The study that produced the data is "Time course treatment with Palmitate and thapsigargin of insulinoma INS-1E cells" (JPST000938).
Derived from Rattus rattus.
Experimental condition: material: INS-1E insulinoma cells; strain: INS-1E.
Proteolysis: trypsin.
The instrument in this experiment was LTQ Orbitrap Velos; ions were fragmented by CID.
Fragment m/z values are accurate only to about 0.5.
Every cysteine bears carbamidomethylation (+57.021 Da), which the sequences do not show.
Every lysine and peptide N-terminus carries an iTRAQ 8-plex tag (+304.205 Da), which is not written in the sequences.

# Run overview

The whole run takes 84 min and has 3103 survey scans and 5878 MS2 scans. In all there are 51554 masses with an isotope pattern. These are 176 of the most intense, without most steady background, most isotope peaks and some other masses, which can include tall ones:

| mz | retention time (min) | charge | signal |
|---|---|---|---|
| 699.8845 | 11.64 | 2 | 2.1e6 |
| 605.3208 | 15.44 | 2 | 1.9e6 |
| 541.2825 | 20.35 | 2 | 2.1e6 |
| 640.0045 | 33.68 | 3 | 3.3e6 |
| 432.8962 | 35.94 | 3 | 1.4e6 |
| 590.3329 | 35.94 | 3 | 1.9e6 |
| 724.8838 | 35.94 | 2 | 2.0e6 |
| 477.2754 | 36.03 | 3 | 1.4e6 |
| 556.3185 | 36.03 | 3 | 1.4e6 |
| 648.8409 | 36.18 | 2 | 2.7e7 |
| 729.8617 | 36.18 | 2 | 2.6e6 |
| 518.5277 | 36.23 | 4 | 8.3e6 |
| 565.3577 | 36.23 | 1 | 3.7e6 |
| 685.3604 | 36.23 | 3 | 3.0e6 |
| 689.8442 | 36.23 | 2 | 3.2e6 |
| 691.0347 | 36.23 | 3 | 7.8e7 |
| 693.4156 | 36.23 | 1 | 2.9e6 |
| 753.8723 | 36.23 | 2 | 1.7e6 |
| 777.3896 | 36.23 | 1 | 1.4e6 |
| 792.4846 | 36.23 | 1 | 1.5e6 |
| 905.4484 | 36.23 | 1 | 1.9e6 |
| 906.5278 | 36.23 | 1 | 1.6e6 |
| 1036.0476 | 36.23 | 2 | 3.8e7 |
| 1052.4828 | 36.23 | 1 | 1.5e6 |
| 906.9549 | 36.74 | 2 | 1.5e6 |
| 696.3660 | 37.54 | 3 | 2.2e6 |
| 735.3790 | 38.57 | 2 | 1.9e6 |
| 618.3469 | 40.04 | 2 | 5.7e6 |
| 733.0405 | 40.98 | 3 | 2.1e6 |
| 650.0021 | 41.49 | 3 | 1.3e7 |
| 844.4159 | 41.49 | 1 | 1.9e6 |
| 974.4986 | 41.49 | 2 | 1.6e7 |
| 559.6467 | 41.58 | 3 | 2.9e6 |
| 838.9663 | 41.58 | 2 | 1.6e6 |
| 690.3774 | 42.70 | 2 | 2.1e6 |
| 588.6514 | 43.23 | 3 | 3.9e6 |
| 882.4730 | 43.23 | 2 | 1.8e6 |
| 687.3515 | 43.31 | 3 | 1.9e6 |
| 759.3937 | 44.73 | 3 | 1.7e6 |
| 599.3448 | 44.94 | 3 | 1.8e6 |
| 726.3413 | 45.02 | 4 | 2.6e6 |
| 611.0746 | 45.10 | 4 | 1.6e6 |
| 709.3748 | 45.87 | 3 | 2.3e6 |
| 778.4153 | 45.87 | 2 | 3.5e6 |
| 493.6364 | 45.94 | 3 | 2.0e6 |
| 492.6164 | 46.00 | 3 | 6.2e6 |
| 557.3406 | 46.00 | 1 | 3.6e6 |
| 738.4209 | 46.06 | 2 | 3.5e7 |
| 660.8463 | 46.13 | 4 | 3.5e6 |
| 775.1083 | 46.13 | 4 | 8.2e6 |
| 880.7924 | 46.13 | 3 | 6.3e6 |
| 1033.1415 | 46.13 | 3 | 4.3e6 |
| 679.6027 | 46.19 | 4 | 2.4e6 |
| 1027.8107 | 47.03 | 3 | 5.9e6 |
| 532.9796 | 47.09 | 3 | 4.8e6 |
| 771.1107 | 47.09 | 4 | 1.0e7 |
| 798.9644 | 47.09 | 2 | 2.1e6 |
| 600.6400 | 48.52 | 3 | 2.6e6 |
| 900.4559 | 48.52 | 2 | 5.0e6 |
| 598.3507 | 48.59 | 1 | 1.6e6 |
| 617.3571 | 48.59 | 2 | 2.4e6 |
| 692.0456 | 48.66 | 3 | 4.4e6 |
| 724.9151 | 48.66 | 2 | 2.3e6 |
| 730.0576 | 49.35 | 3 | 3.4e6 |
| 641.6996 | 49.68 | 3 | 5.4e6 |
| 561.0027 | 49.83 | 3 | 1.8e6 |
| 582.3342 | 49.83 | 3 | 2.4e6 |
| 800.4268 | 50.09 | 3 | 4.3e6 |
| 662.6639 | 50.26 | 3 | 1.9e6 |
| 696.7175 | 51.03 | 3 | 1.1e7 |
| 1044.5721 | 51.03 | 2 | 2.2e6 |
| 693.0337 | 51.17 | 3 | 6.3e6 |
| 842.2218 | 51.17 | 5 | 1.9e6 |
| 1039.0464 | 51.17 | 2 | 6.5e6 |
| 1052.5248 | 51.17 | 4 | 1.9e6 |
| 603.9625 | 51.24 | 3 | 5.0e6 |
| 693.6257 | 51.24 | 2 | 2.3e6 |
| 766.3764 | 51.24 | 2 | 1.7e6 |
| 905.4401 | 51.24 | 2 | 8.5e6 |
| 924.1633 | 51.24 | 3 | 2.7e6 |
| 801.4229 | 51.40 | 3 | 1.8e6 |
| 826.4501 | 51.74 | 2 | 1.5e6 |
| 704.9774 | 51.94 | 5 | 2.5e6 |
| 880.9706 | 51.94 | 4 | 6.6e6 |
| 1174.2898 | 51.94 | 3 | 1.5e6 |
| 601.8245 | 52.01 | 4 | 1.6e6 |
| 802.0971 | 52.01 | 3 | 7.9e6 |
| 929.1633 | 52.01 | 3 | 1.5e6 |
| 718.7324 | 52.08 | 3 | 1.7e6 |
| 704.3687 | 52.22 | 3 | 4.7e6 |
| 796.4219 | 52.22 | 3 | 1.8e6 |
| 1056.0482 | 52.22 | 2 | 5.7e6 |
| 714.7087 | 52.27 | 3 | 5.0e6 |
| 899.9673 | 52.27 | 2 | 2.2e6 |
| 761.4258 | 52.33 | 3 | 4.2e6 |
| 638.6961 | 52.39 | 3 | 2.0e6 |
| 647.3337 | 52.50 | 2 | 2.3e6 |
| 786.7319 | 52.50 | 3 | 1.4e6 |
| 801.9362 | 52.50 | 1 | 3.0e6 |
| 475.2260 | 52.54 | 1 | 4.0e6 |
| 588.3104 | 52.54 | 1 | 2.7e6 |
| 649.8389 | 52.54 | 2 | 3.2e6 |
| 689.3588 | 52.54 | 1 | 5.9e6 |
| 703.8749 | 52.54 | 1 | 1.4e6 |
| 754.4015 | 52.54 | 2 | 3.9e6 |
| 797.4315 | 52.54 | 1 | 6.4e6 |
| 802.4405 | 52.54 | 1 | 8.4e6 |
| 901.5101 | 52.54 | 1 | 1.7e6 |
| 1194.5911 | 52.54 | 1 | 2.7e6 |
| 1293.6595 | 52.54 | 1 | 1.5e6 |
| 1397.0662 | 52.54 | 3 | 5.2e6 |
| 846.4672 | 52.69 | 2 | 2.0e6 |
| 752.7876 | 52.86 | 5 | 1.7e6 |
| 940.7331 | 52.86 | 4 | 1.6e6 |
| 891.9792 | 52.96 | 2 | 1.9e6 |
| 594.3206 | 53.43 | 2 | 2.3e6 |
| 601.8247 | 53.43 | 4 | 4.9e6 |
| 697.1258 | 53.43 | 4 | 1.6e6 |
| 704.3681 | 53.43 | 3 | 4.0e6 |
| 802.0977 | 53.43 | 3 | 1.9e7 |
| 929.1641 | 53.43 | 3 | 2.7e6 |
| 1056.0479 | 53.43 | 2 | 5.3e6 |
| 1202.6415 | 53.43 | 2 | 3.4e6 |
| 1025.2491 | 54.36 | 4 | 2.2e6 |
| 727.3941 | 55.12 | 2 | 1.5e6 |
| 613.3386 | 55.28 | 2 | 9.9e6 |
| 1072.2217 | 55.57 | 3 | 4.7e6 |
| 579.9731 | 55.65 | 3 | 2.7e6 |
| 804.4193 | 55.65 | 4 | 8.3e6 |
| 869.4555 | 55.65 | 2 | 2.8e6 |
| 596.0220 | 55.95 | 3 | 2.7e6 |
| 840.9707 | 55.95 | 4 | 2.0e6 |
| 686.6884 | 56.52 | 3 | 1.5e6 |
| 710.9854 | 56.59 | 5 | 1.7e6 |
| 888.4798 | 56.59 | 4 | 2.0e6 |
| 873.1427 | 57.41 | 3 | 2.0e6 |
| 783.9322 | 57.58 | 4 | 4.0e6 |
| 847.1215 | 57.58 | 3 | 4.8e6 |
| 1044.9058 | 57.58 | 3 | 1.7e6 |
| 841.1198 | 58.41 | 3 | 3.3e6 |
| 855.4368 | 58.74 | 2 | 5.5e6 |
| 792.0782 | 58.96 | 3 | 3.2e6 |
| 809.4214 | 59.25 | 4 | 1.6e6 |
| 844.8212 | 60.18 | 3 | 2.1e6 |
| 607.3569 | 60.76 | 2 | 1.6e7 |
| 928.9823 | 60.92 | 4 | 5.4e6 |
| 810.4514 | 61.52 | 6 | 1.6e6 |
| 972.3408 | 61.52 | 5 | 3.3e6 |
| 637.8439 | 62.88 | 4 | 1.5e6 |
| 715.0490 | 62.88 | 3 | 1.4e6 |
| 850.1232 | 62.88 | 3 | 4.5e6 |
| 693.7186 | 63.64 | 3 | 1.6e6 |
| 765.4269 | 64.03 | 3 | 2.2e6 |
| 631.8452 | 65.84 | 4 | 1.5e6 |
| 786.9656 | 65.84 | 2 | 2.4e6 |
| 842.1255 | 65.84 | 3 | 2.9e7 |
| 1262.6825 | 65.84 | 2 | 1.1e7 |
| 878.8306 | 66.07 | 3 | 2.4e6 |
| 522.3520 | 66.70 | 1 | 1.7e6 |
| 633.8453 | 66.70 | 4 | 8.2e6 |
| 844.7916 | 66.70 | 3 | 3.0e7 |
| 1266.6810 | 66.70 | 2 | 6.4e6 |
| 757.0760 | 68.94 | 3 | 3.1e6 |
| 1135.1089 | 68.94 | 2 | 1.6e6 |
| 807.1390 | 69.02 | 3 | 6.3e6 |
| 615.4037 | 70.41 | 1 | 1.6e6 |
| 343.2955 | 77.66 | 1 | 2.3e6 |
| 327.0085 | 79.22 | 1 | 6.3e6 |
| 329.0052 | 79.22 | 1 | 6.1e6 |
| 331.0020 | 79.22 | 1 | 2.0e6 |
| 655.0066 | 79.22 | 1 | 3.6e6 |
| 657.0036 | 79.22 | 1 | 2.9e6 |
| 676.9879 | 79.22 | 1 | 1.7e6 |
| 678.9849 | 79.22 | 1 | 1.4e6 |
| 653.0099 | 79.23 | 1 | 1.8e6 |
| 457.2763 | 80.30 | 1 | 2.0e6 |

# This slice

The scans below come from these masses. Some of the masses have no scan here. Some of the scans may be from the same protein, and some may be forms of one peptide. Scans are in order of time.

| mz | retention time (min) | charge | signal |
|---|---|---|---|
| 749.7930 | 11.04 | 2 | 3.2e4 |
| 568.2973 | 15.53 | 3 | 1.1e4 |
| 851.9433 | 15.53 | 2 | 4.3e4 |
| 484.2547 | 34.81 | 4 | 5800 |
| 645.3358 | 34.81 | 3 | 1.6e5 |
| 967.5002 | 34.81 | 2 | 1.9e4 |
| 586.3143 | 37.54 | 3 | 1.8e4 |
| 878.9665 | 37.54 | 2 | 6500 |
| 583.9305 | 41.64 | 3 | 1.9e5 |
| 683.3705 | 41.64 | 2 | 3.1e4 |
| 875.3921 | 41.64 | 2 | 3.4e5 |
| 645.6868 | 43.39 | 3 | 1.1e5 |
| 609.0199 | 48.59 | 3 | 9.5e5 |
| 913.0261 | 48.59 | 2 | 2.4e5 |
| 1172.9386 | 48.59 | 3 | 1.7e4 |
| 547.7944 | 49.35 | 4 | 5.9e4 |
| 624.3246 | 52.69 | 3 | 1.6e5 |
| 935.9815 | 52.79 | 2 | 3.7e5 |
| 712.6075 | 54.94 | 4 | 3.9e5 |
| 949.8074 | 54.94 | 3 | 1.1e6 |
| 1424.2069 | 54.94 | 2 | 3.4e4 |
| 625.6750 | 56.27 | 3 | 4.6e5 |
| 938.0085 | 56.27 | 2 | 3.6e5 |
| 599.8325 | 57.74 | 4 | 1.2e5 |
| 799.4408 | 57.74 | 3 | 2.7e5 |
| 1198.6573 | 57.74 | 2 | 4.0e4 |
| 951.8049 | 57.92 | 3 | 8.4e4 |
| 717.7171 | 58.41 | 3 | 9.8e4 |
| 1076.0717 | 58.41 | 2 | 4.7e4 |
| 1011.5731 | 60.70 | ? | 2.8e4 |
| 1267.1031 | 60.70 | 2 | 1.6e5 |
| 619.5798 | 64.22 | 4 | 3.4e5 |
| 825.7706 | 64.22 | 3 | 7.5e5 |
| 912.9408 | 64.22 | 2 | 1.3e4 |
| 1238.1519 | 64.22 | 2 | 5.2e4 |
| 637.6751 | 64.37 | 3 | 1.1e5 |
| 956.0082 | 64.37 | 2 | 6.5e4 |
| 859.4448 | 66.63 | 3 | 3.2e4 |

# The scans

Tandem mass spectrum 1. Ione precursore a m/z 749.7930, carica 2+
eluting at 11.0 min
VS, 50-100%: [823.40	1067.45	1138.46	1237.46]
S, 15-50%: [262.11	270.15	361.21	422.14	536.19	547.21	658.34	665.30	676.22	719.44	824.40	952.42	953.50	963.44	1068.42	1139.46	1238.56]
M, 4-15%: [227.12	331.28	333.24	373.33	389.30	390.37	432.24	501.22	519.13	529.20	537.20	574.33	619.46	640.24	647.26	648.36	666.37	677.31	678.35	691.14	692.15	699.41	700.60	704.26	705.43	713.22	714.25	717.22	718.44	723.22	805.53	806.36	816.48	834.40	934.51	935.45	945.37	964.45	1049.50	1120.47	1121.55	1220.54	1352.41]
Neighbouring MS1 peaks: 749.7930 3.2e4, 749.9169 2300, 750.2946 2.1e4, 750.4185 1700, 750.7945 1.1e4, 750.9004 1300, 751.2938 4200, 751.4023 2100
Annotated peaks: no assignments
Possible identities: no reliable match

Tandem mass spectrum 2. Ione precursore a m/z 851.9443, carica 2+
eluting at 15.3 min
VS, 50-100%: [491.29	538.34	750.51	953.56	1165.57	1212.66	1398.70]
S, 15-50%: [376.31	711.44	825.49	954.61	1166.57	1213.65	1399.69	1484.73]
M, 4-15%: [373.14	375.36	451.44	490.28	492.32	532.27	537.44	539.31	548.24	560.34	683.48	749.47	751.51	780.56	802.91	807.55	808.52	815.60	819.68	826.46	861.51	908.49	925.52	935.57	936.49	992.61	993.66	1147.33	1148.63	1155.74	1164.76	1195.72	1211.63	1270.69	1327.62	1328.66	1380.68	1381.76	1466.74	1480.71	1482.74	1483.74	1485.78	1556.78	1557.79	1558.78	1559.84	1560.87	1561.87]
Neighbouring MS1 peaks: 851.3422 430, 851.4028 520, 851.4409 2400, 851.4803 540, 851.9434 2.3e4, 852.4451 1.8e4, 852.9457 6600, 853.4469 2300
Annotated peaks: y1 +K = 451.44, y2 +S = 538.34, y4 +PD = 750.51, y6 +NQ = 992.61, y7 +Y = 1155.74, y8 +G = 1212.66, y9 +D = 1327.62, b1 +A = 376.31, b2 +D = 491.29, b3 +G = 548.24, b4 +Y = 711.44, b5 +N = 825.49, b6 +Q = 953.56, b8 +PD = 1165.57, y5-NH3 = 861.51, y8-NH3 = 1195.72, b5-H2O = 807.55, b5-NH3 = 808.52, b6-H2O = 935.57, b6-NH3 = 936.49, b8-NH3 = 1148.63, a4 = 683.48, a6 = 925.52, b2 13C = 492.32, y2 13C = 539.31, y4 13C = 751.51, b5 13C = 826.46, b6 13C = 954.61, y6 13C = 993.66, b8 13C = 1166.57, y8 13C = 1213.65, y9 13C = 1328.66
Possible identities:
1. ADGYNQPDSK [0.99]
Protein: Heterogeneous nuclear ribonucleoprotein Q (Syncrip, Q7TP47, Rattus norvegicus)

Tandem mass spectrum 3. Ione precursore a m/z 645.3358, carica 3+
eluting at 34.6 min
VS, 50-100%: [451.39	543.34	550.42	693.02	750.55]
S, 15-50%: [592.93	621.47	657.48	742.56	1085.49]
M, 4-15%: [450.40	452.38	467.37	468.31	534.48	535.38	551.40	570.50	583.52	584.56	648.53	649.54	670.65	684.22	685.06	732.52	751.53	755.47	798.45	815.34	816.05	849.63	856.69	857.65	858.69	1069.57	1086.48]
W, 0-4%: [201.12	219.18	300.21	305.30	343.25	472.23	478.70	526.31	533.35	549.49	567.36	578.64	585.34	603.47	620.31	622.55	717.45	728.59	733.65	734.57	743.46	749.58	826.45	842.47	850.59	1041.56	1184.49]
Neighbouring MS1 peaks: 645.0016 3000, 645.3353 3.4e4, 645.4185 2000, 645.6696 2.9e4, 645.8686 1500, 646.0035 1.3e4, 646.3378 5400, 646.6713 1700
Annotated peaks: y1 +K = 451.39, y2 +V = 550.42, y3 +A = 621.47, y4 +E = 750.55, y5 +V = 849.63, b1 +M[+31.9898] = 468.31, b5 = 842.47, b7 +NE = 1085.49, b7 2+ = 543.34, b8 +V = 1184.49, b8 2+ = 592.93, b9 2+ +E = 657.48, b10 2+ +A = 693.02, b11 2+ +V = 742.56, y3-H2O = 603.47, y4-H2O = 732.52, y1 13C = 452.38, y2 13C = 551.40, y3 13C = 622.55, y4-H2O 13C = 733.65, y4 13C = 751.53, y5 13C = 850.59, b7 13C = 1086.48
Possible identities:
1. M[+31.9898]DSTANEVEAVK [0.85]
Protein: Protein disulfide-isomerase (P4hb, P04785, Rattus norvegicus)

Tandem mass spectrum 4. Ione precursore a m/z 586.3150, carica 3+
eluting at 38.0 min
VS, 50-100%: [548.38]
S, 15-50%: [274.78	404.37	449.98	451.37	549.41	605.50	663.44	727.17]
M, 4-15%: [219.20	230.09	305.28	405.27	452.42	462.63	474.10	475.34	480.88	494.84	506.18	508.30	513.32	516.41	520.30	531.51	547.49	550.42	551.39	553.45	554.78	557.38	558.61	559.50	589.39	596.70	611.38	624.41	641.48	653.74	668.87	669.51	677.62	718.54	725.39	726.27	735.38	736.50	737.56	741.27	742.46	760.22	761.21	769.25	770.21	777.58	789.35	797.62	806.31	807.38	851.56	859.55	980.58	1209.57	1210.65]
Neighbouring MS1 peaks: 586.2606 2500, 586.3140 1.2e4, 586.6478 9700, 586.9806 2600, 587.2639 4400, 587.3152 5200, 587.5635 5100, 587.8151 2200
Annotated peaks: y1 +K = 451.37, y2 +P = 548.38, y2 2+ = 274.78, y3 +D = 663.44, y4 +N = 777.58, y9 2+ = 677.62, b1 +V = 404.37, b2 +A = 475.34, b3 +N = 589.39, b4 +F = 736.50, b5 +D = 851.56, b6 +E = 980.58, b8 +ND = 1209.57, b8 2+ = 605.50, b9 2+ +P = 653.74, b4-H2O = 718.54, b1 13C = 405.27, y1 13C = 452.42, y2 13C = 549.41, b4 13C = 737.56, b8 13C = 1210.65
Possible identities:
1. VANFDENDPK [0.99]
Protein: Rab GDP dissociation inhibitor alpha (Gdi1, P50398, Rattus norvegicus)

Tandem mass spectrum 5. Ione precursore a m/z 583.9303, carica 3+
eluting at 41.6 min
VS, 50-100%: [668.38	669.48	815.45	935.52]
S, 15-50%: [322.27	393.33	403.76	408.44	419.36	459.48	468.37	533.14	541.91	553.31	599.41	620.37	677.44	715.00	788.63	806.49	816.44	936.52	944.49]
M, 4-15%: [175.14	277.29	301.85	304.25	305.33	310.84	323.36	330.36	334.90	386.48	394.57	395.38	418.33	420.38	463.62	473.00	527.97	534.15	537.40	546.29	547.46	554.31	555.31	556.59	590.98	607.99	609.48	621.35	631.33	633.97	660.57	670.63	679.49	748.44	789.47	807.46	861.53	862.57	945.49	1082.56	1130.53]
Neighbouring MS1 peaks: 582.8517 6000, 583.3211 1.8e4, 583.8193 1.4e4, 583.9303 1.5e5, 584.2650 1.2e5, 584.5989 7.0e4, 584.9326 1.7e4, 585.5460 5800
Annotated peaks: y1 +R = 175.14, y2 +F = 322.27, y3 +A = 393.33, y4 +C = 553.31, y4 2+ = 277.29, y5 +D = 668.38, y5 2+ = 334.90, y6 +F = 815.45, y6 2+ = 408.44, y7 +E = 944.49, y7 2+ = 473.00, y8 2+ +E = 537.40, y9 +G = 1130.53, y10 2+ +S = 609.48, b1 +N = 419.36, b3 +NS = 620.37, b4 +G = 677.44, b5 +E = 806.49, b5 2+ = 403.76, b6 +E = 935.52, b6 2+ = 468.37, b7 +F = 1082.56, b7 2+ = 541.91, b8 2+ +D = 599.41, b9 2+ +C = 679.49, b10 2+ +A = 715.00, b11 2+ +F = 788.63, y2-H2O = 304.25, y2-NH3 = 305.33, b6-H2O 2+ = 459.48, y4 13C = 554.31, b3 13C = 621.35, b5 13C = 807.46, y6 13C = 816.44, b6 13C = 936.52, y7 13C = 945.49
Possible identities:
1. NNSGEEFDCAFR [0.99]
Protein: tRNA (cytosine(34)-C(5))-methyltransferase (Nsun2, D4A3S8, Rattus norvegicus)

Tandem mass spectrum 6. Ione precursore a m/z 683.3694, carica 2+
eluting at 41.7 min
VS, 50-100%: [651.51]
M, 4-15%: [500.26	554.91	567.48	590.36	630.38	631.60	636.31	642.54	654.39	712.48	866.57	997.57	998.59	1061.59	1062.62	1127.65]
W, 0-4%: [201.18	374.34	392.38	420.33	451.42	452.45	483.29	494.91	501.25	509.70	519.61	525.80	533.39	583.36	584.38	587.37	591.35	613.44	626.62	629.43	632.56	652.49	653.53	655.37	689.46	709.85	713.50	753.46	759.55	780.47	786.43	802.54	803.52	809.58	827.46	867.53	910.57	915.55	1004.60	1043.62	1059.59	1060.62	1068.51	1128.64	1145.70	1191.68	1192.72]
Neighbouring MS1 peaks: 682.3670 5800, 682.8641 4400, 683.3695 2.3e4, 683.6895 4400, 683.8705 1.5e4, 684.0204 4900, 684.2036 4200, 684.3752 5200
Annotated peaks: y4 = 500.26, y5 +L = 613.44, y6 +V = 712.48, y7 +D = 827.46, b3 +SM[+15.9949]D = 654.39, b4 +V = 753.46, b5 +L = 866.57, b8 +PLD = 1191.68, b3-H2O = 636.31, b7-NH3 = 1059.59, y4 13C = 501.25, b3 13C = 655.37, y6 13C = 713.50, b5 13C = 867.53, b8 13C = 1192.72
Possible identities:
1. SM[+15.9949]DVLPLDR [0.90]
Protein: protein-tyrosine-phosphatase (Ptprt, A0ABK0M3K7, Rattus norvegicus)

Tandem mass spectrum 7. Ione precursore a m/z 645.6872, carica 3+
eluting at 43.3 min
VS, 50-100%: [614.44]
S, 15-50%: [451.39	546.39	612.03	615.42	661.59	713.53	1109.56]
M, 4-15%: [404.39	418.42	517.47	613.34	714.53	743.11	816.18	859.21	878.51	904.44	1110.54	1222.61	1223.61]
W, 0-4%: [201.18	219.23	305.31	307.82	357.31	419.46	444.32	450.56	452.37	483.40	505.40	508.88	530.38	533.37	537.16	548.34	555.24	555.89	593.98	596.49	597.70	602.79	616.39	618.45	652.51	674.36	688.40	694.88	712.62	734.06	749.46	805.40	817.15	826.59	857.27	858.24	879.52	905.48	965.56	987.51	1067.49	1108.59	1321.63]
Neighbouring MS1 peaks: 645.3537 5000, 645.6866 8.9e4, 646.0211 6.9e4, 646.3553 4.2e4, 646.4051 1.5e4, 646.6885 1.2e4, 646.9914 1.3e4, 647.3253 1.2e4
Annotated peaks: y1 +K = 451.39, y2 +Y = 614.44, y3 +V = 713.53, y3 2+ = 357.31, b1 +I = 418.42, b5 = 878.51, b6 +S = 965.56, b8 +SG = 1109.56, b8 2+ = 555.24, b9 +L = 1222.61, b9 2+ = 612.03, b10 2+ +V = 661.59, b11 2+ +Y = 743.11, b8-H2O 2+ = 546.39, b10-H2O 2+ = 652.51, b1 13C = 419.46, y1 13C = 452.37, y2 13C = 615.42, y3 13C = 714.53, b5 13C = 879.52, b8 13C = 1110.54, b9 13C = 1223.61
Possible identities:
1. ISEDESSGLVYK [0.99]
Protein: Similar to CG31653-PA, isoform CRA_a (Bltp3b, A6IFS5, Rattus norvegicus)

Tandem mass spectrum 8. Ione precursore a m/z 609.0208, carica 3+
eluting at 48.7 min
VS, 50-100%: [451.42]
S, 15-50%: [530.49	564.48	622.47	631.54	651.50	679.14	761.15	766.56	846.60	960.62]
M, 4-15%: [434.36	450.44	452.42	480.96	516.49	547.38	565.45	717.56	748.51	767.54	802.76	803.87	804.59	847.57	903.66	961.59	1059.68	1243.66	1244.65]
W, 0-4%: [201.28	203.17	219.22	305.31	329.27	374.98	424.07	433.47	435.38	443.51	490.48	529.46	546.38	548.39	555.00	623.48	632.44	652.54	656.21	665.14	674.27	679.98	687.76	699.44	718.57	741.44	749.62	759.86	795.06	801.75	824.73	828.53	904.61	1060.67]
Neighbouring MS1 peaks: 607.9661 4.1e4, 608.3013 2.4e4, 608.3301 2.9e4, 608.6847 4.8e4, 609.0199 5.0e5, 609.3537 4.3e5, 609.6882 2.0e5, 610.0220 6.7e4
Annotated peaks: y1 +K = 451.42, y2 +L = 564.48, y3 +S = 651.50, y4 +D = 766.56, y7 2+ +GGV = 490.48, b1 +E = 434.36, b2 +L = 547.38, b4 +GL = 717.56, b5 +E = 846.60, b6 +G = 903.66, b7 +G = 960.62, b7 2+ = 480.96, b8 +V = 1059.68, b8 2+ = 530.49, b10 2+ +DS = 631.54, y4-H2O = 748.51, b2-H2O = 529.46, b5-H2O = 828.53, b6-H2O 2+ = 443.51, b10-H2O = 1243.66, b10-H2O 2+ = 622.47, b11-H2O 2+ = 679.14, b1 13C = 435.38, b2 13C = 548.39, y2 13C = 565.45, y3 13C = 652.54, b4 13C = 718.57, y4 13C = 767.54, b7 13C = 961.59, b8 13C = 1060.67, b10-H2O 13C = 1244.65
Possible identities:
1. ELGLEGGVDSLK [0.99]
Protein: DnaJ heat shock protein family (Hsp40) member C9 (Dnajc9, A0ABK0KXH0, Rattus norvegicus)

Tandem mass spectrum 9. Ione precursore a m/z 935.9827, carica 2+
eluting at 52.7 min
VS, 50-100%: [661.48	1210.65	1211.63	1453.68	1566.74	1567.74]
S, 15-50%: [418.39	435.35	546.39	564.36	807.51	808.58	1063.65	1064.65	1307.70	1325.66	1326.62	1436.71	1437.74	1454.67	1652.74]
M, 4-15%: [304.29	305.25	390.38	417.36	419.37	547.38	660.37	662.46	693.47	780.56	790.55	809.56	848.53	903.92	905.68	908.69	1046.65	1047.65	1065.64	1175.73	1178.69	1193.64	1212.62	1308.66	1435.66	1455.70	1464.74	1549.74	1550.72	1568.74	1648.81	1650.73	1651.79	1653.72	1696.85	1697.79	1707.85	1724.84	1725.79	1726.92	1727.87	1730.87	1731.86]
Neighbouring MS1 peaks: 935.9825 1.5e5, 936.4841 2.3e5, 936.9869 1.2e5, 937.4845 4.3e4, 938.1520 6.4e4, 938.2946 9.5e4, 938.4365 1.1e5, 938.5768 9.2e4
Annotated peaks: y3 +LFR = 435.35, y4 +E = 564.36, y5 +E = 693.47, y6 +N = 807.51, y8 +QQ = 1063.65, y9 +F = 1210.65, y10 +D = 1325.66, y11 +Q = 1453.68, b1 +I = 418.39, b2 +Q = 546.39, b3 +D = 661.48, b6 +FQQ = 1064.65, b7 +N = 1178.69, b8 +E = 1307.70, b9 +E = 1436.71, b10 +L = 1549.74, b11 +F = 1696.85, y2-H2O = 304.29, y2-NH3 = 305.25, y3-H2O = 417.36, y9-NH3 = 1193.64, y11-H2O = 1435.66, b4-H2O = 790.55, a1 = 390.38, a4 = 780.56, a5 = 908.69, b1 13C = 419.37, b3 13C = 662.46, b6 13C = 1065.64, y9 13C = 1211.63, y10 13C = 1326.62, b9 13C = 1437.74, y11 13C = 1454.67, b10 13C = 1550.72, b11 13C = 1697.79
Possible identities:
1. IQDFQQNEELFR [0.99]
Protein: Phytanoyl-CoA dioxygenase, peroxisomal (Phyh, P57093, Rattus norvegicus)

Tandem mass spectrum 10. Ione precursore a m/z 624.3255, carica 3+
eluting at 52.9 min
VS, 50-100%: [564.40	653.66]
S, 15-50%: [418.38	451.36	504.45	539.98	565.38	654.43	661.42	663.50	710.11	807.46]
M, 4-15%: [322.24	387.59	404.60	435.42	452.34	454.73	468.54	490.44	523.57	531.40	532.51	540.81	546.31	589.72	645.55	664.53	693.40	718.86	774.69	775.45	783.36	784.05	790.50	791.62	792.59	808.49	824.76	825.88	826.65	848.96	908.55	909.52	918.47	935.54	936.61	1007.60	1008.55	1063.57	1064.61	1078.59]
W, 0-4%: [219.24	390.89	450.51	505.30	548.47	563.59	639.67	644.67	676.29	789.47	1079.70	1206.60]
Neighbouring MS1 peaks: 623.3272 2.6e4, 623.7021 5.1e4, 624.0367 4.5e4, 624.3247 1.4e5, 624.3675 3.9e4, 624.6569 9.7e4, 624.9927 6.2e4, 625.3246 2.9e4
Same neutral mass as scan 9, in a different charge state and at about the same time. The peaks in common include that scan's b1, b3, y3, y4, y5, y6 and y8.
Annotated peaks: y2 +FR = 322.24, y3 +L = 435.42, y4 +E = 564.40, y5 +E = 693.40, y6 +N = 807.46, y7 +Q = 935.54, y7 2+ = 468.54, y8 +Q = 1063.57, y8 2+ = 532.51, y10 2+ +DF = 663.50, b1 +I = 418.38, b3 +QD = 661.42, b10 2+ = 775.45, b11 2+ +F = 848.96, y6-H2O = 789.47, b8-H2O 2+ = 645.55, b9-H2O 2+ = 710.11, a5 = 908.55, y4-H2O or b2 = 546.31, y4 13C = 565.38
Possible identities:
1. IQDFQQNEELFR [0.99]
Protein: Phytanoyl-CoA dioxygenase, peroxisomal (Phyh, P57093, Rattus norvegicus)

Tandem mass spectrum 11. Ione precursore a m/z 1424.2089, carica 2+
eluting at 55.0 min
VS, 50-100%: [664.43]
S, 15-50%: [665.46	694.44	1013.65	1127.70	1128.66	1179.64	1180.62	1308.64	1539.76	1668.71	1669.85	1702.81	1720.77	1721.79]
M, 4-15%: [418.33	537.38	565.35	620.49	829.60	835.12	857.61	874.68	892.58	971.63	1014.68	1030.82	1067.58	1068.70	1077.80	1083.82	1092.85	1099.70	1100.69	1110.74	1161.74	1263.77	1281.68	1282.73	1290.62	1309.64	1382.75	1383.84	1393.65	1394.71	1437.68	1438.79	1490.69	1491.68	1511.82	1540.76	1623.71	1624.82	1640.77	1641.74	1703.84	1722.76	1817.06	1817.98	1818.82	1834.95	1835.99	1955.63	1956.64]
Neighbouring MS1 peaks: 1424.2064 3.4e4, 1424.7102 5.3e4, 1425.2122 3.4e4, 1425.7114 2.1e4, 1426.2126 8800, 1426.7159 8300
Annotated peaks: y5 = 664.43, y7 +ID = 892.58, y10 +GTE = 1179.64, y11 +E = 1308.64, y12 +E = 1437.68, y14 +GE = 1623.71, y15 +P = 1720.77, y16 +N = 1834.95, y18 2+ +YR = 1077.80, b1 +L = 418.33, b2 +F = 565.35, b3 +E = 694.44, b4 +Y = 857.61, b5 +R = 1013.65, b6 +N = 1127.70, b8 +PG = 1281.68, b10 +EE = 1539.76, b11 +E = 1668.71, b11 2+ = 835.12, b16 2+ = 1092.85, y10-H2O = 1161.74, y11-H2O = 1290.62, y15-H2O = 1702.81, b6-NH3 = 1110.74, b8-H2O = 1263.77, b9-NH3 = 1393.65, a2 = 537.38, a4 = 829.60, a6 = 1099.70, a9 = 1382.75, a10 = 1511.82, y5 13C = 665.46, b5 13C = 1014.68, b6 13C = 1128.66, y10 13C = 1180.62, b8 13C = 1282.73, y11 13C = 1309.64, b9-NH3 13C = 1394.71, y12 13C = 1438.79, b10 13C = 1540.76, y14 13C = 1624.82, b11 13C = 1669.85, y15 13C = 1721.79, y16 13C = 1835.99
Possible identities:
1. LFEYRNPGEEEGTEIDTLQFR [0.99]
Protein: DNA-directed RNA polymerases I and III subunit RPAC1 (Polr1c, A6JIS7, Rattus norvegicus)

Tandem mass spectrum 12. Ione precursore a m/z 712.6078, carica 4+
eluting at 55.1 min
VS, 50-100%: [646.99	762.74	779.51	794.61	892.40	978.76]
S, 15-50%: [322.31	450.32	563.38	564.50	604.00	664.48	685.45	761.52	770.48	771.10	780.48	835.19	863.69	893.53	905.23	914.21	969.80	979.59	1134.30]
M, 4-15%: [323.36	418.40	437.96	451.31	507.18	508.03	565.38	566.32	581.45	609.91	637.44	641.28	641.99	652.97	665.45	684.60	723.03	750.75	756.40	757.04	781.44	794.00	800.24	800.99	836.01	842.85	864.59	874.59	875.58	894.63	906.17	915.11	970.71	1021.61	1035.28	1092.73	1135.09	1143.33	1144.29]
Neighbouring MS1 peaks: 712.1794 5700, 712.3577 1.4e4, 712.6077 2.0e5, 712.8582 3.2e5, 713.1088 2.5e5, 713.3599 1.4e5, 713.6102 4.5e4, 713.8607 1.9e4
The same neutral mass as scan 11, at another charge and at about the same time. Recurring here: scan 11's b1, b11 2+, b16 2+, y5 and y7.
Annotated peaks: y2 +FR = 322.31, y3 +Q = 450.32, y4 +L = 563.38, y5 +T = 664.48, y6 +D = 779.51, y7 +I = 892.40, y8 +E = 1021.61, b1 +L = 418.40, b6 2+ = 564.50, b10 2+ = 770.48, b11 2+ +E = 835.19, b12 2+ +G = 863.69, b13 2+ +T = 914.21, b14 2+ +E = 978.76, b15 2+ +I = 1035.28, b16 2+ +D = 1092.73, b17 2+ +T = 1143.33, y7-H2O = 874.59, y10-H2O 2+ = 581.45, b13-H2O 2+ = 905.23, b17-H2O 2+ = 1134.30, y6-H2O or b10-H2O 2+ = 761.52, y3 13C = 451.31, y5 13C = 665.45, y6 13C = 780.48, y7 13C = 893.53
Possible identities:
1. LFEYRNPGEEEGTEIDTLQFR [0.99]
Protein: DNA-directed RNA polymerases I and III subunit RPAC1 (Polr1c, A6JIS7, Rattus norvegicus)

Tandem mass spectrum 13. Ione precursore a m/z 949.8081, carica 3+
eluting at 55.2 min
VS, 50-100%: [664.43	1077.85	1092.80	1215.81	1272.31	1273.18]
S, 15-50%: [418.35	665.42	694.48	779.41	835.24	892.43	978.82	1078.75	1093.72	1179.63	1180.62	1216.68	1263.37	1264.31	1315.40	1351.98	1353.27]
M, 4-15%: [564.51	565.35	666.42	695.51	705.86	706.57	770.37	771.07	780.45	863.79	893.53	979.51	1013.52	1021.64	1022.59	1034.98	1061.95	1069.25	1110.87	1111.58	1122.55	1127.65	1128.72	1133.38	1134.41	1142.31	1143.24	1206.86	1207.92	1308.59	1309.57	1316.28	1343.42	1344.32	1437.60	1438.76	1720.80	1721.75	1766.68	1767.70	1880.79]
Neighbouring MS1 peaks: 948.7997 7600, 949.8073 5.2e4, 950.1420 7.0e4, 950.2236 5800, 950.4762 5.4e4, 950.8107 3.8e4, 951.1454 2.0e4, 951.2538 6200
The same neutral mass as scan 12, at another charge and at about the same time. Recurring here: scan 12's b14 2+, b15 2+, b16 2+, b17 2+, y5, y6, y7 and y8.
Annotated peaks: y5 = 664.43, y6 +D = 779.41, y7 +I = 892.43, y8 +E = 1021.64, y9 +T = 1122.55, y10 +G = 1179.63, y11 +E = 1308.59, y12 +E = 1437.60, y15 +PGE = 1720.80, y18 2+ +YRN = 1077.85, y19 2+ +E = 1142.31, y20 2+ +F = 1215.81, b1 +L = 418.35, b2 +F = 565.35, b3 +E = 694.48, b5 +YR = 1013.52, b6 +N = 1127.65, b6 2+ = 564.51, b9 2+ +PGE = 705.86, b10 2+ +E = 770.37, b11 2+ +E = 835.24, b12 2+ +G = 863.79, b14 2+ +TE = 978.82, b15 2+ +I = 1034.98, b16 2+ +D = 1092.80, b17 2+ +T = 1143.24, y18-NH3 2+ = 1069.25, y5 13C = 665.42, b3 13C = 695.51, y6 13C = 780.45, y7 13C = 893.53, y8 13C = 1022.59, b6 13C = 1128.72, y10 13C = 1180.62, y11 13C = 1309.57, y12 13C = 1438.76, y15 13C = 1721.75
Possible identities:
1. LFEYRNPGEEEGTEIDTLQFR [0.99]
Protein: DNA-directed RNA polymerases I and III subunit RPAC1 (Polr1c, A6JIS7, Rattus norvegicus)

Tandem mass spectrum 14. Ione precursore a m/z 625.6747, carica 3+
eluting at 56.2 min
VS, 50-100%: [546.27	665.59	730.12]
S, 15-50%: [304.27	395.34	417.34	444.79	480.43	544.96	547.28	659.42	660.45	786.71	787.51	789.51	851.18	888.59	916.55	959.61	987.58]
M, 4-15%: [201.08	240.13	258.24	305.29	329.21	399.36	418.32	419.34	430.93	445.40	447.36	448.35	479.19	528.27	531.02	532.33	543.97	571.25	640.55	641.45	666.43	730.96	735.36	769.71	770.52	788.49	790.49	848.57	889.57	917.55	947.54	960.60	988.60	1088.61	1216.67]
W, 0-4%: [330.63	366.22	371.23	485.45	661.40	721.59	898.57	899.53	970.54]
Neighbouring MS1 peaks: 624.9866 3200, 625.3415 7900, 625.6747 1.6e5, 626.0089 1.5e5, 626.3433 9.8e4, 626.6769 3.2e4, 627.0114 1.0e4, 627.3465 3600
Annotated peaks: y2 +ER = 304.27, y3 +L = 417.34, y4 +E = 546.27, y5 +L = 659.42, y6 +Q = 787.51, y7 +E = 916.55, y8 +A = 987.58, y9 2+ +V = 543.97, b2 +GG = 419.34, b3 +L = 532.33, b5 +QE = 789.51, b5 2+ = 395.34, b6 +V = 888.59, b6 2+ = 444.79, b7 +A = 959.61, b7 2+ = 480.43, b8 +E = 1088.61, b8 2+ = 544.96, b9 +Q = 1216.67, b10 2+ +L = 665.59, b11 2+ +E = 730.12, b12 2+ +L = 786.71, b13 2+ +E = 851.18, y3-H2O = 399.36, y4-H2O = 528.27, y6-NH3 = 770.52, y7-H2O = 898.57, y8-NH3 = 970.54, y8-H2O 2+ = 485.45, y3 13C = 418.32, y4 13C = 547.28, y6 13C = 788.49, b5 13C = 790.49, b6 13C = 889.57, y7 13C = 917.55, b7 13C = 960.60, y8 13C = 988.60
Possible identities:
1. GGLQEVAEQLELER [0.99]
Protein: poly(A)-specific ribonuclease (Cnot7, A0ABZ3NNN6, Rattus norvegicus)

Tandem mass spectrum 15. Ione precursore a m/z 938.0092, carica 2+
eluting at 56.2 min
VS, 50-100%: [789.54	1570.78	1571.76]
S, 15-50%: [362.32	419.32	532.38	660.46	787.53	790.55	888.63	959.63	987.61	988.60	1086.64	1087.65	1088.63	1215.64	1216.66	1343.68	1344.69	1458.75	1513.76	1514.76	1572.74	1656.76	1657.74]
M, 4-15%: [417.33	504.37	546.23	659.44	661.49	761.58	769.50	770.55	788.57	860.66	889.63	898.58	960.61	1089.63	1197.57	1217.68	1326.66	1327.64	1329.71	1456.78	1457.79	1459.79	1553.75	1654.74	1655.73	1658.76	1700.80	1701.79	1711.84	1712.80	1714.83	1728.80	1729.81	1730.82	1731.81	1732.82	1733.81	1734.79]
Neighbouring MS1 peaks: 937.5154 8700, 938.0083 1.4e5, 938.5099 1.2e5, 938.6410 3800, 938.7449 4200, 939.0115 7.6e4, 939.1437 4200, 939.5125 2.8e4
The same neutral mass as scan 14, in a different charge state and at about the same time. Recurring here: scan 14's b7, b8, b9, y3, y4, y5, y6 and y8.
Annotated peaks: y3 +LER = 417.33, y4 +E = 546.23, y5 +L = 659.44, y6 +Q = 787.53, y8 +AE = 987.61, y9 +V = 1086.64, y10 +E = 1215.64, y11 +Q = 1343.68, y12 +L = 1456.78, y13 +G = 1513.76, b1 +G = 362.32, b2 +G = 419.32, b3 +L = 532.38, b4 +Q = 660.46, b5 +E = 789.54, b6 +V = 888.63, b7 +A = 959.63, b8 +E = 1088.63, b9 +Q = 1216.66, b10 +L = 1329.71, b11 +E = 1458.75, y6-H2O = 769.50, y6-NH3 = 770.55, y7-H2O = 898.58, y10-H2O = 1197.57, y11-NH3 = 1326.66, a3 = 504.37, a5 = 761.58, a6 = 860.66, b4 13C = 661.49, y6 13C = 788.57, b5 13C = 790.55, b6 13C = 889.63, b7 13C = 960.61, y8 13C = 988.60, y9 13C = 1087.65, b8 13C = 1089.63, b9 13C = 1217.68, y11-NH3 13C = 1327.64, y11 13C = 1344.69, y12 13C = 1457.79, b11 13C = 1459.79, y13 13C = 1514.76
Possible identities:
1. GGLQEVAEQLELER [0.99]
Protein: poly(A)-specific ribonuclease (Cnot7, A0ABZ3NNN6, Rattus norvegicus)

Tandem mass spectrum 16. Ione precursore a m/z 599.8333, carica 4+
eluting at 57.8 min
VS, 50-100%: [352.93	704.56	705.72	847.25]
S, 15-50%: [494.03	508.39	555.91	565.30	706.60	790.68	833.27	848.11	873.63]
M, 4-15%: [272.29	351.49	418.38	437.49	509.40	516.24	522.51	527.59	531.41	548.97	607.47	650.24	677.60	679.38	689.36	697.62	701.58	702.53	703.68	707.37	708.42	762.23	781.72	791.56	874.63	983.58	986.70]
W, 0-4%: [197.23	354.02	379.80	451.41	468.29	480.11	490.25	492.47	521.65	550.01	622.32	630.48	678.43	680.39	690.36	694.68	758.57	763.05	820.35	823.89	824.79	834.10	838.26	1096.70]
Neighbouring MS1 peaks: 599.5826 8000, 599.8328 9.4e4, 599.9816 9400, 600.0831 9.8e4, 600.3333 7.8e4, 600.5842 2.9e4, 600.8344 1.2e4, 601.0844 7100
Annotated peaks: y1 +K = 451.41, y2 +G = 508.39, y3 +V = 607.47, y4 +P = 704.56, y4 2+ = 352.93, y6 +GI = 874.63, y10 2+ = 677.60, b1 +I = 418.38, b2 +L = 531.41, b4 +GL = 701.58, b5 +G = 758.57, b6 +D = 873.63, b7 +L = 986.70, b7 2+ = 494.03, b8 2+ +G = 522.51, b13 2+ = 790.68, b14 2+ +I = 847.25, b11-H2O 2+ = 679.38, b12 2+ or y12 2+ = 762.23, y2 13C = 509.40, y4 13C = 705.72
Possible identities:
1. ILGLGDLGCN[+0.9840]GM[+15.9949]GIPVGK [0.95]
Protein: NADP-dependent malic enzyme (Me1, P13697, Rattus norvegicus)

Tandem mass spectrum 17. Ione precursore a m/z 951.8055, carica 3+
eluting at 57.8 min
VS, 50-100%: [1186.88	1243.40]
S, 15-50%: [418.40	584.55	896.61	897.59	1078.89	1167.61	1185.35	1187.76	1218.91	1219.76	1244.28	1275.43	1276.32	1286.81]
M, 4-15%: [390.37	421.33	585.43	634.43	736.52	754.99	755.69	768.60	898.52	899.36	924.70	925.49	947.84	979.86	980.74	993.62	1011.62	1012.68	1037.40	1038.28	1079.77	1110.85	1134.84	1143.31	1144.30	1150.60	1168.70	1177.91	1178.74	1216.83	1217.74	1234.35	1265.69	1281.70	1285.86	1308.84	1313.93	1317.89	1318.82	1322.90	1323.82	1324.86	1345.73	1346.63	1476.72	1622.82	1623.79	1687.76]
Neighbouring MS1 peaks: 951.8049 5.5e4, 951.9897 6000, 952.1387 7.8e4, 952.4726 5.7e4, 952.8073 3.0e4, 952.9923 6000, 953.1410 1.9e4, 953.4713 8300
Annotated peaks: y3 +FVR = 421.33, y6 +FAE = 768.60, y8 +GA = 896.61, y9 +D = 1011.62, y10 +R = 1167.61, y10 2+ = 584.55, y13 2+ +LLD = 754.99, y18 2+ = 1037.40, y19 2+ +M[+15.9949] = 1110.85, y21 2+ +SE = 1218.91, b1 +I = 418.40, b3 +SE = 634.43, b8 = 1216.83, b9 +E = 1345.73, b14 2+ = 979.86, y9-H2O = 993.62, y10-NH3 = 1150.60, y11-NH3 = 1265.69, b20-H2O 2+ = 1281.70, a1 = 390.37, y8 13C = 897.59, y9 13C = 1012.68, y10 13C = 1168.70
Possible identities:
1. ISEM[+15.9949]GSYQELLDRDGAFAEFVR [0.99]
Protein: Multidrug resistance-associated protein 1 (Abcc1, Q8CG09, Rattus norvegicus)

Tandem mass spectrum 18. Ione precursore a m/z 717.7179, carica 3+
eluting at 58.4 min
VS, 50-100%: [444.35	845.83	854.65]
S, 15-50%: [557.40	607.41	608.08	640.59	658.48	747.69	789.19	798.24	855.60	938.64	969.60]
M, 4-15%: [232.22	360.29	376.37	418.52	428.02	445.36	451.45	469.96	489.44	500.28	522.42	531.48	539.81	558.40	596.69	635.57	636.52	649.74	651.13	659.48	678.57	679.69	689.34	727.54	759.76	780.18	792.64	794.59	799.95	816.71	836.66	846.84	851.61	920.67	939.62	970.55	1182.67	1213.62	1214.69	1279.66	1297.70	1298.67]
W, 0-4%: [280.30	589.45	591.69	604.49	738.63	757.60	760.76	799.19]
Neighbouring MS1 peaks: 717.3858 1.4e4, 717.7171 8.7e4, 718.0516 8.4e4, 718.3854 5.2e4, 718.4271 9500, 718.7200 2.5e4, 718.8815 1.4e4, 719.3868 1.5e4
Annotated peaks: y2 +GR = 232.22, y4 +PD = 444.35, y5 +L = 557.40, y6 +T = 658.48, y7 +V = 757.60, y8 2+ +P = 428.02, y9 +D = 969.60, y11 +PF = 1213.62, y11 2+ = 607.41, y12 2+ +S = 651.13, b1 +A = 376.37, b2 +I = 489.44, b3 +F = 636.52, b5 +AS = 794.59, b6 +G = 851.61, b7 +S = 938.64, b9 +PF = 1182.67, b10 +D = 1297.70, b12 2+ +PV = 747.69, b13 2+ +T = 798.24, b7-H2O = 920.67, b10-H2O 2+ = 640.59, b12-H2O 2+ = 738.63, b13-H2O 2+ = 789.19, b14-H2O 2+ = 845.83, y8 or b14 2+ = 854.65, y4 13C = 445.36, y5 13C = 558.40, y6 13C = 659.48, b7 13C = 939.62, y9 13C = 970.55, y11 13C = 1214.69, b10 13C = 1298.67
Possible identities:
1. AIFASGSPFDPVTLPDGR [0.99]
Protein: NADP-dependent malic enzyme (Me1, P13697, Rattus norvegicus)

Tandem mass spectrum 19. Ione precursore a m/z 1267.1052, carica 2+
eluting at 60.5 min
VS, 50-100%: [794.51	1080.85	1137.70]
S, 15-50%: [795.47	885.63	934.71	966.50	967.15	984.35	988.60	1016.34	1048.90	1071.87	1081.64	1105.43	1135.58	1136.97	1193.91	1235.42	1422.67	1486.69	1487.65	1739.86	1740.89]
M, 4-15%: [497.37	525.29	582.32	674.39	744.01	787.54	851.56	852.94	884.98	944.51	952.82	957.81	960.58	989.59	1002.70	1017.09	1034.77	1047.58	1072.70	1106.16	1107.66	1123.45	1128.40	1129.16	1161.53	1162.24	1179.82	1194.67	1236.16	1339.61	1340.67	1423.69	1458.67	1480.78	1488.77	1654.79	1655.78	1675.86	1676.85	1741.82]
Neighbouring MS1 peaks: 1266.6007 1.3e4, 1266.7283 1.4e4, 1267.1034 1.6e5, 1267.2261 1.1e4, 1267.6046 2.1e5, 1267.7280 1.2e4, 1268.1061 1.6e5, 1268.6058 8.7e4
Annotated peaks: y9 = 1047.58, y10 +F = 1194.67, y15 = 1739.86, b2 +GY = 525.29, b3 +G = 582.32, b5 +PD = 794.51, b6 +G = 851.56, b7 +H = 988.60, b8 +F = 1135.58, b10 +GM[+15.9949] = 1339.61, b11 +F = 1486.69, b11 2+ = 744.01, b13 +PA = 1654.79, b14 2+ +N = 884.98, b15 2+ +Y = 966.50, b16 2+ +V = 1016.34, b17 2+ +E = 1080.85, b18 2+ +L = 1136.97, b19 2+ +I = 1193.91, a2 = 497.37, a7 = 960.58, a8 = 1107.66, a11 = 1458.67, b5 13C = 795.47, b7 13C = 989.59, b10 13C = 1340.67, b11 13C = 1487.65, b13 13C = 1655.78, y15 13C = 1740.89
Possible identities:
1. GYGPDGHFGM[+15.9949]FPANYVELIE [0.99]
Protein: Drebrin-like protein (Dbnl, Q9JHL4, Rattus norvegicus)

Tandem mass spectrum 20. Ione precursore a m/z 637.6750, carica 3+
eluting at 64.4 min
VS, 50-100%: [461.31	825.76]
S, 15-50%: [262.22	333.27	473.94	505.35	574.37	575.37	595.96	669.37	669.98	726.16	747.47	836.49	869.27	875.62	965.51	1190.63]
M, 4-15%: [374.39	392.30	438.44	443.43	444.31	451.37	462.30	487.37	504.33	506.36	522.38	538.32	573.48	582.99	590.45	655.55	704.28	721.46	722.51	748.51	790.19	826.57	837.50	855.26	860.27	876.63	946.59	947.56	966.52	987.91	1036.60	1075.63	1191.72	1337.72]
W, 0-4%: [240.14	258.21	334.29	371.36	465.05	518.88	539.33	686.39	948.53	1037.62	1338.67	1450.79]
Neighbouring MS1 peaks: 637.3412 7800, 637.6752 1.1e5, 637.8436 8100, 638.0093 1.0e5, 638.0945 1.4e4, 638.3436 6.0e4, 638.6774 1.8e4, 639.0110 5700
Annotated peaks: y2 +SR = 262.22, y3 +A = 333.27, y4 +Q = 461.31, y5 +L = 574.37, y6 +F = 721.46, y7 +D = 836.49, y8 +E = 965.51, y9 +A = 1036.60, y9 2+ = 518.88, y10 2+ +Q = 582.99, b1 +S = 392.30, b2 +I = 505.35, b4 +IE = 747.47, b4 2+ = 374.39, b5 +Q = 875.62, b6 +A = 946.59, b6 2+ = 473.94, b7 +E = 1075.63, b7 2+ = 538.32, b8 +D = 1190.63, b8 2+ = 595.96, b9 +F = 1337.72, b9 2+ = 669.37, b10 +L = 1450.79, b10 2+ = 726.16, b11 2+ +Q = 790.19, b12 2+ +A = 825.76, b13 2+ +S = 869.27, y4-NH3 = 444.31, b2-H2O = 487.37, b13-H2O 2+ = 860.27, a3 = 590.45, y4 13C = 462.30, b2 13C = 506.36, y5 13C = 575.37, y6 13C = 722.51, b4 13C = 748.51, y7 13C = 837.50, b5 13C = 876.63, y8 13C = 966.52, y9 13C = 1037.62, b8 13C = 1191.72, b9 13C = 1338.67
Possible identities:
1. SIIEQAEDFLQASR [0.99]
Protein: UPF0415 protein C7orf25 homolog (Q5M888, Rattus norvegicus)

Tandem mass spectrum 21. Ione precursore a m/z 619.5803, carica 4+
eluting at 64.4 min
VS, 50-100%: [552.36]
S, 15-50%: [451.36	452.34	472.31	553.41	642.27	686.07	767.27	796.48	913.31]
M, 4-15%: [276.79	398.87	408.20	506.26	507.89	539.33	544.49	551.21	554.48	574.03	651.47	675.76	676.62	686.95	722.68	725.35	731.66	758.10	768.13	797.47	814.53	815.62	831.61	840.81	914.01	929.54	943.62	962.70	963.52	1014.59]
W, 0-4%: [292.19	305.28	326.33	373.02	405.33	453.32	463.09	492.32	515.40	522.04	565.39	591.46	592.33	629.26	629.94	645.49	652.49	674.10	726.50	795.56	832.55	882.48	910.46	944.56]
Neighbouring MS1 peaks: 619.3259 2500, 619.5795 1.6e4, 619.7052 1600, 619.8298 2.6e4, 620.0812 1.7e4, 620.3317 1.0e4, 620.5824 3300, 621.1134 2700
Annotated peaks: y1 +K = 451.36, y2 +T = 552.36, y3 +V = 651.47, y4 +Y = 814.53, y8 2+ = 674.10, y9 2+ +D = 731.66, y11 2+ +FA = 840.81, b2 +FS = 539.33, b4 +AD = 725.35, b5 +A = 796.48, b6 +F = 943.62, b7 +A = 1014.59, b7 2+ = 507.89, b8 2+ +D = 565.39, b10 2+ +QL = 686.07, b13 2+ +YQY = 913.31, y10-H2O 2+ = 758.10, b5 2+ or y4-H2O 2+ = 398.87, y10 2+ or b11 2+ = 767.27, b12 2+ or y11-H2O 2+ = 831.61, y2 13C = 553.41, y3 13C = 652.49, b4 13C = 726.50, b6 13C = 944.56
Possible identities:
1. FSADAFADQLYQYVTK [0.99]
Protein: Alpha-1,3/1,6-mannosyltransferase ALG2 (Alg2, A6KJG8, Rattus norvegicus)

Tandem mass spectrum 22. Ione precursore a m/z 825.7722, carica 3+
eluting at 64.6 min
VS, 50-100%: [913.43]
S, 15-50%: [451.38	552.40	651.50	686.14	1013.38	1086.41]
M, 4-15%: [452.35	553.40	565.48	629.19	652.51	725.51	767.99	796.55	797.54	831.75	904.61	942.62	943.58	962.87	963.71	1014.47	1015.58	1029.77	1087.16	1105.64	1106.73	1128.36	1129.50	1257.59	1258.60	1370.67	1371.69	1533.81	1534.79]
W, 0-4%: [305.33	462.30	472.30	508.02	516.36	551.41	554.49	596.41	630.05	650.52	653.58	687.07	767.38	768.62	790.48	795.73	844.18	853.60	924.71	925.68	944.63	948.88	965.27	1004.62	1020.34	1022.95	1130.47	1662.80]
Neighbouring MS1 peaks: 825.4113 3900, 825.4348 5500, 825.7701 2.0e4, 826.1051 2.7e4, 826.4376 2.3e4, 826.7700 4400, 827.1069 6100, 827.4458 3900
Same neutral mass as scan 21, in a different charge state and at about the same time. Recurring here: that scan's b4, b8 2+, b10 2+, b13 2+, y1, y2 and y3.
Annotated peaks: y1 +K = 451.38, y2 +T = 552.40, y3 +V = 651.50, y5 +QY = 942.62, y6 +Y = 1105.64, b1 +F = 452.35, b4 +SAD = 725.51, b8 = 1129.50, b8 2+ = 565.48, b9 +Q = 1257.59, b10 +L = 1370.67, b10 2+ = 686.14, b11 +Y = 1533.81, b13 2+ +QY = 913.43, b14 2+ +V = 962.87, b15 2+ +T = 1013.38, b5 or y4-H2O = 796.55, y2 13C = 553.40, y3 13C = 652.51, y6 13C = 1106.73, b8 13C = 1130.47, b9 13C = 1258.60, b10 13C = 1371.69, b11 13C = 1534.79
Possible identities:
1. FSADAFADQLYQYVTK [0.99]
Protein: Alpha-1,3/1,6-mannosyltransferase ALG2 (Alg2, A6KJG8, Rattus norvegicus)

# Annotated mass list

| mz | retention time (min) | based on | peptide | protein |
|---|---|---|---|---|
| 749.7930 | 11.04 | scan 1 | no label | - |
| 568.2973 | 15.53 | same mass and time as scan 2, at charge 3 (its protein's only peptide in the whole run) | ADGYNQPDSK | Syncrip (rests on one peptide) |
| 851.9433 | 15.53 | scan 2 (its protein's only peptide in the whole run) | ADGYNQPDSK | Syncrip (rests on one peptide) |
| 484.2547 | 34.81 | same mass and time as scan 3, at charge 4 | M[+31.9898]DSTANEVEAVK | P4hb |
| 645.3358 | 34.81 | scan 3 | M[+31.9898]DSTANEVEAVK | P4hb |
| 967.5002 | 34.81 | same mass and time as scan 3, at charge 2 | M[+31.9898]DSTANEVEAVK | P4hb |
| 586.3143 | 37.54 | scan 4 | VANFDENDPK | Gdi1 |
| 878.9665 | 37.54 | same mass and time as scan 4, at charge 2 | VANFDENDPK | Gdi1 |
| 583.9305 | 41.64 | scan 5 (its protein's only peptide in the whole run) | NNSGEEFDCAFR | Nsun2 (rests on one peptide) |
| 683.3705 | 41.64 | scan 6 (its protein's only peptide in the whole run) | SM[+15.9949]DVLPLDR | Ptprt (rests on one peptide) |
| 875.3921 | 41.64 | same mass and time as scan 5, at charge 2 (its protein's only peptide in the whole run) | NNSGEEFDCAFR | Nsun2 (rests on one peptide) |
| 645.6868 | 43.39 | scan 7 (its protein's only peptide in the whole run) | ISEDESSGLVYK | Bltp3b (rests on one peptide) |
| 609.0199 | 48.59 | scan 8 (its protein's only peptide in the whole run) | ELGLEGGVDSLK | Dnajc9 (rests on one peptide) |
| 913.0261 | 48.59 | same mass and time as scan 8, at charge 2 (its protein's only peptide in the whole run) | ELGLEGGVDSLK | Dnajc9 (rests on one peptide) |
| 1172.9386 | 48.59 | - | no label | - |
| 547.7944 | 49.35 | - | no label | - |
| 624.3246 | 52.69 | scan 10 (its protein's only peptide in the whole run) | IQDFQQNEELFR | Phyh (rests on one peptide) |
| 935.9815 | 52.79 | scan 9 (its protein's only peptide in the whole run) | IQDFQQNEELFR | Phyh (rests on one peptide) |
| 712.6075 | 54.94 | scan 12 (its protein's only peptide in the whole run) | LFEYRNPGEEEGTEIDTLQFR | Polr1c (rests on one peptide) |
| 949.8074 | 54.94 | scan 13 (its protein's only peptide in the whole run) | LFEYRNPGEEEGTEIDTLQFR | Polr1c (rests on one peptide) |
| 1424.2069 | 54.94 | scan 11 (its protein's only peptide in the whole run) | LFEYRNPGEEEGTEIDTLQFR | Polr1c (rests on one peptide) |
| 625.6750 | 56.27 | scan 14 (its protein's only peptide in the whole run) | GGLQEVAEQLELER | Cnot7 (rests on one peptide) |
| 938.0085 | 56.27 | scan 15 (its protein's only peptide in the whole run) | GGLQEVAEQLELER | Cnot7 (rests on one peptide) |
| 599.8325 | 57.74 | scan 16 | ILGLGDLGCN[+0.9840]GM[+15.9949]GIPVGK | Me1 |
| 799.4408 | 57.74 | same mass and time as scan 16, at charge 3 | ILGLGDLGCN[+0.9840]GM[+15.9949]GIPVGK | Me1 |
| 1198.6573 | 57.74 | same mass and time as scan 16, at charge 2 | ILGLGDLGCN[+0.9840]GM[+15.9949]GIPVGK | Me1 |
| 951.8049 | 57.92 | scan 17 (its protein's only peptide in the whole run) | ISEM[+15.9949]GSYQELLDRDGAFAEFVR | Abcc1 (rests on one peptide) |
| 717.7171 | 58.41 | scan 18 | AIFASGSPFDPVTLPDGR | Me1 |
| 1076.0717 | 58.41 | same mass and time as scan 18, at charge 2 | AIFASGSPFDPVTLPDGR | Me1 |
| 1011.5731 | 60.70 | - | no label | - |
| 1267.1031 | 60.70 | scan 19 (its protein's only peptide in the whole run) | GYGPDGHFGM[+15.9949]FPANYVELIE | Dbnl (rests on one peptide) |
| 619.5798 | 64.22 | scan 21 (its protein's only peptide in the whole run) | FSADAFADQLYQYVTK | Alg2 (rests on one peptide) |
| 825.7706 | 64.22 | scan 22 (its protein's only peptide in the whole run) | FSADAFADQLYQYVTK | Alg2 (rests on one peptide) |
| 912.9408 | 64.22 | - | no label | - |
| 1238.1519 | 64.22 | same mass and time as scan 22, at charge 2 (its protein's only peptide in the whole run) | FSADAFADQLYQYVTK | Alg2 (rests on one peptide) |
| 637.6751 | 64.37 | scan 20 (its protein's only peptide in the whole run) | SIIEQAEDFLQASR | UPF0415 protein C7orf25 homolog (Q5M888) (rests on one peptide) |
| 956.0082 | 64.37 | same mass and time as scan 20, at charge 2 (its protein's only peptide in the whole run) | SIIEQAEDFLQASR | UPF0415 protein C7orf25 homolog (Q5M888) (rests on one peptide) |
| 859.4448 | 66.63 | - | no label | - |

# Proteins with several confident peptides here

- Scans 16 and 18: 2 peptides of NADP-dependent malic enzyme (Me1, P13697, Rattus norvegicus). These scans cover residues 156-173 and 428-445 of its 572 residues.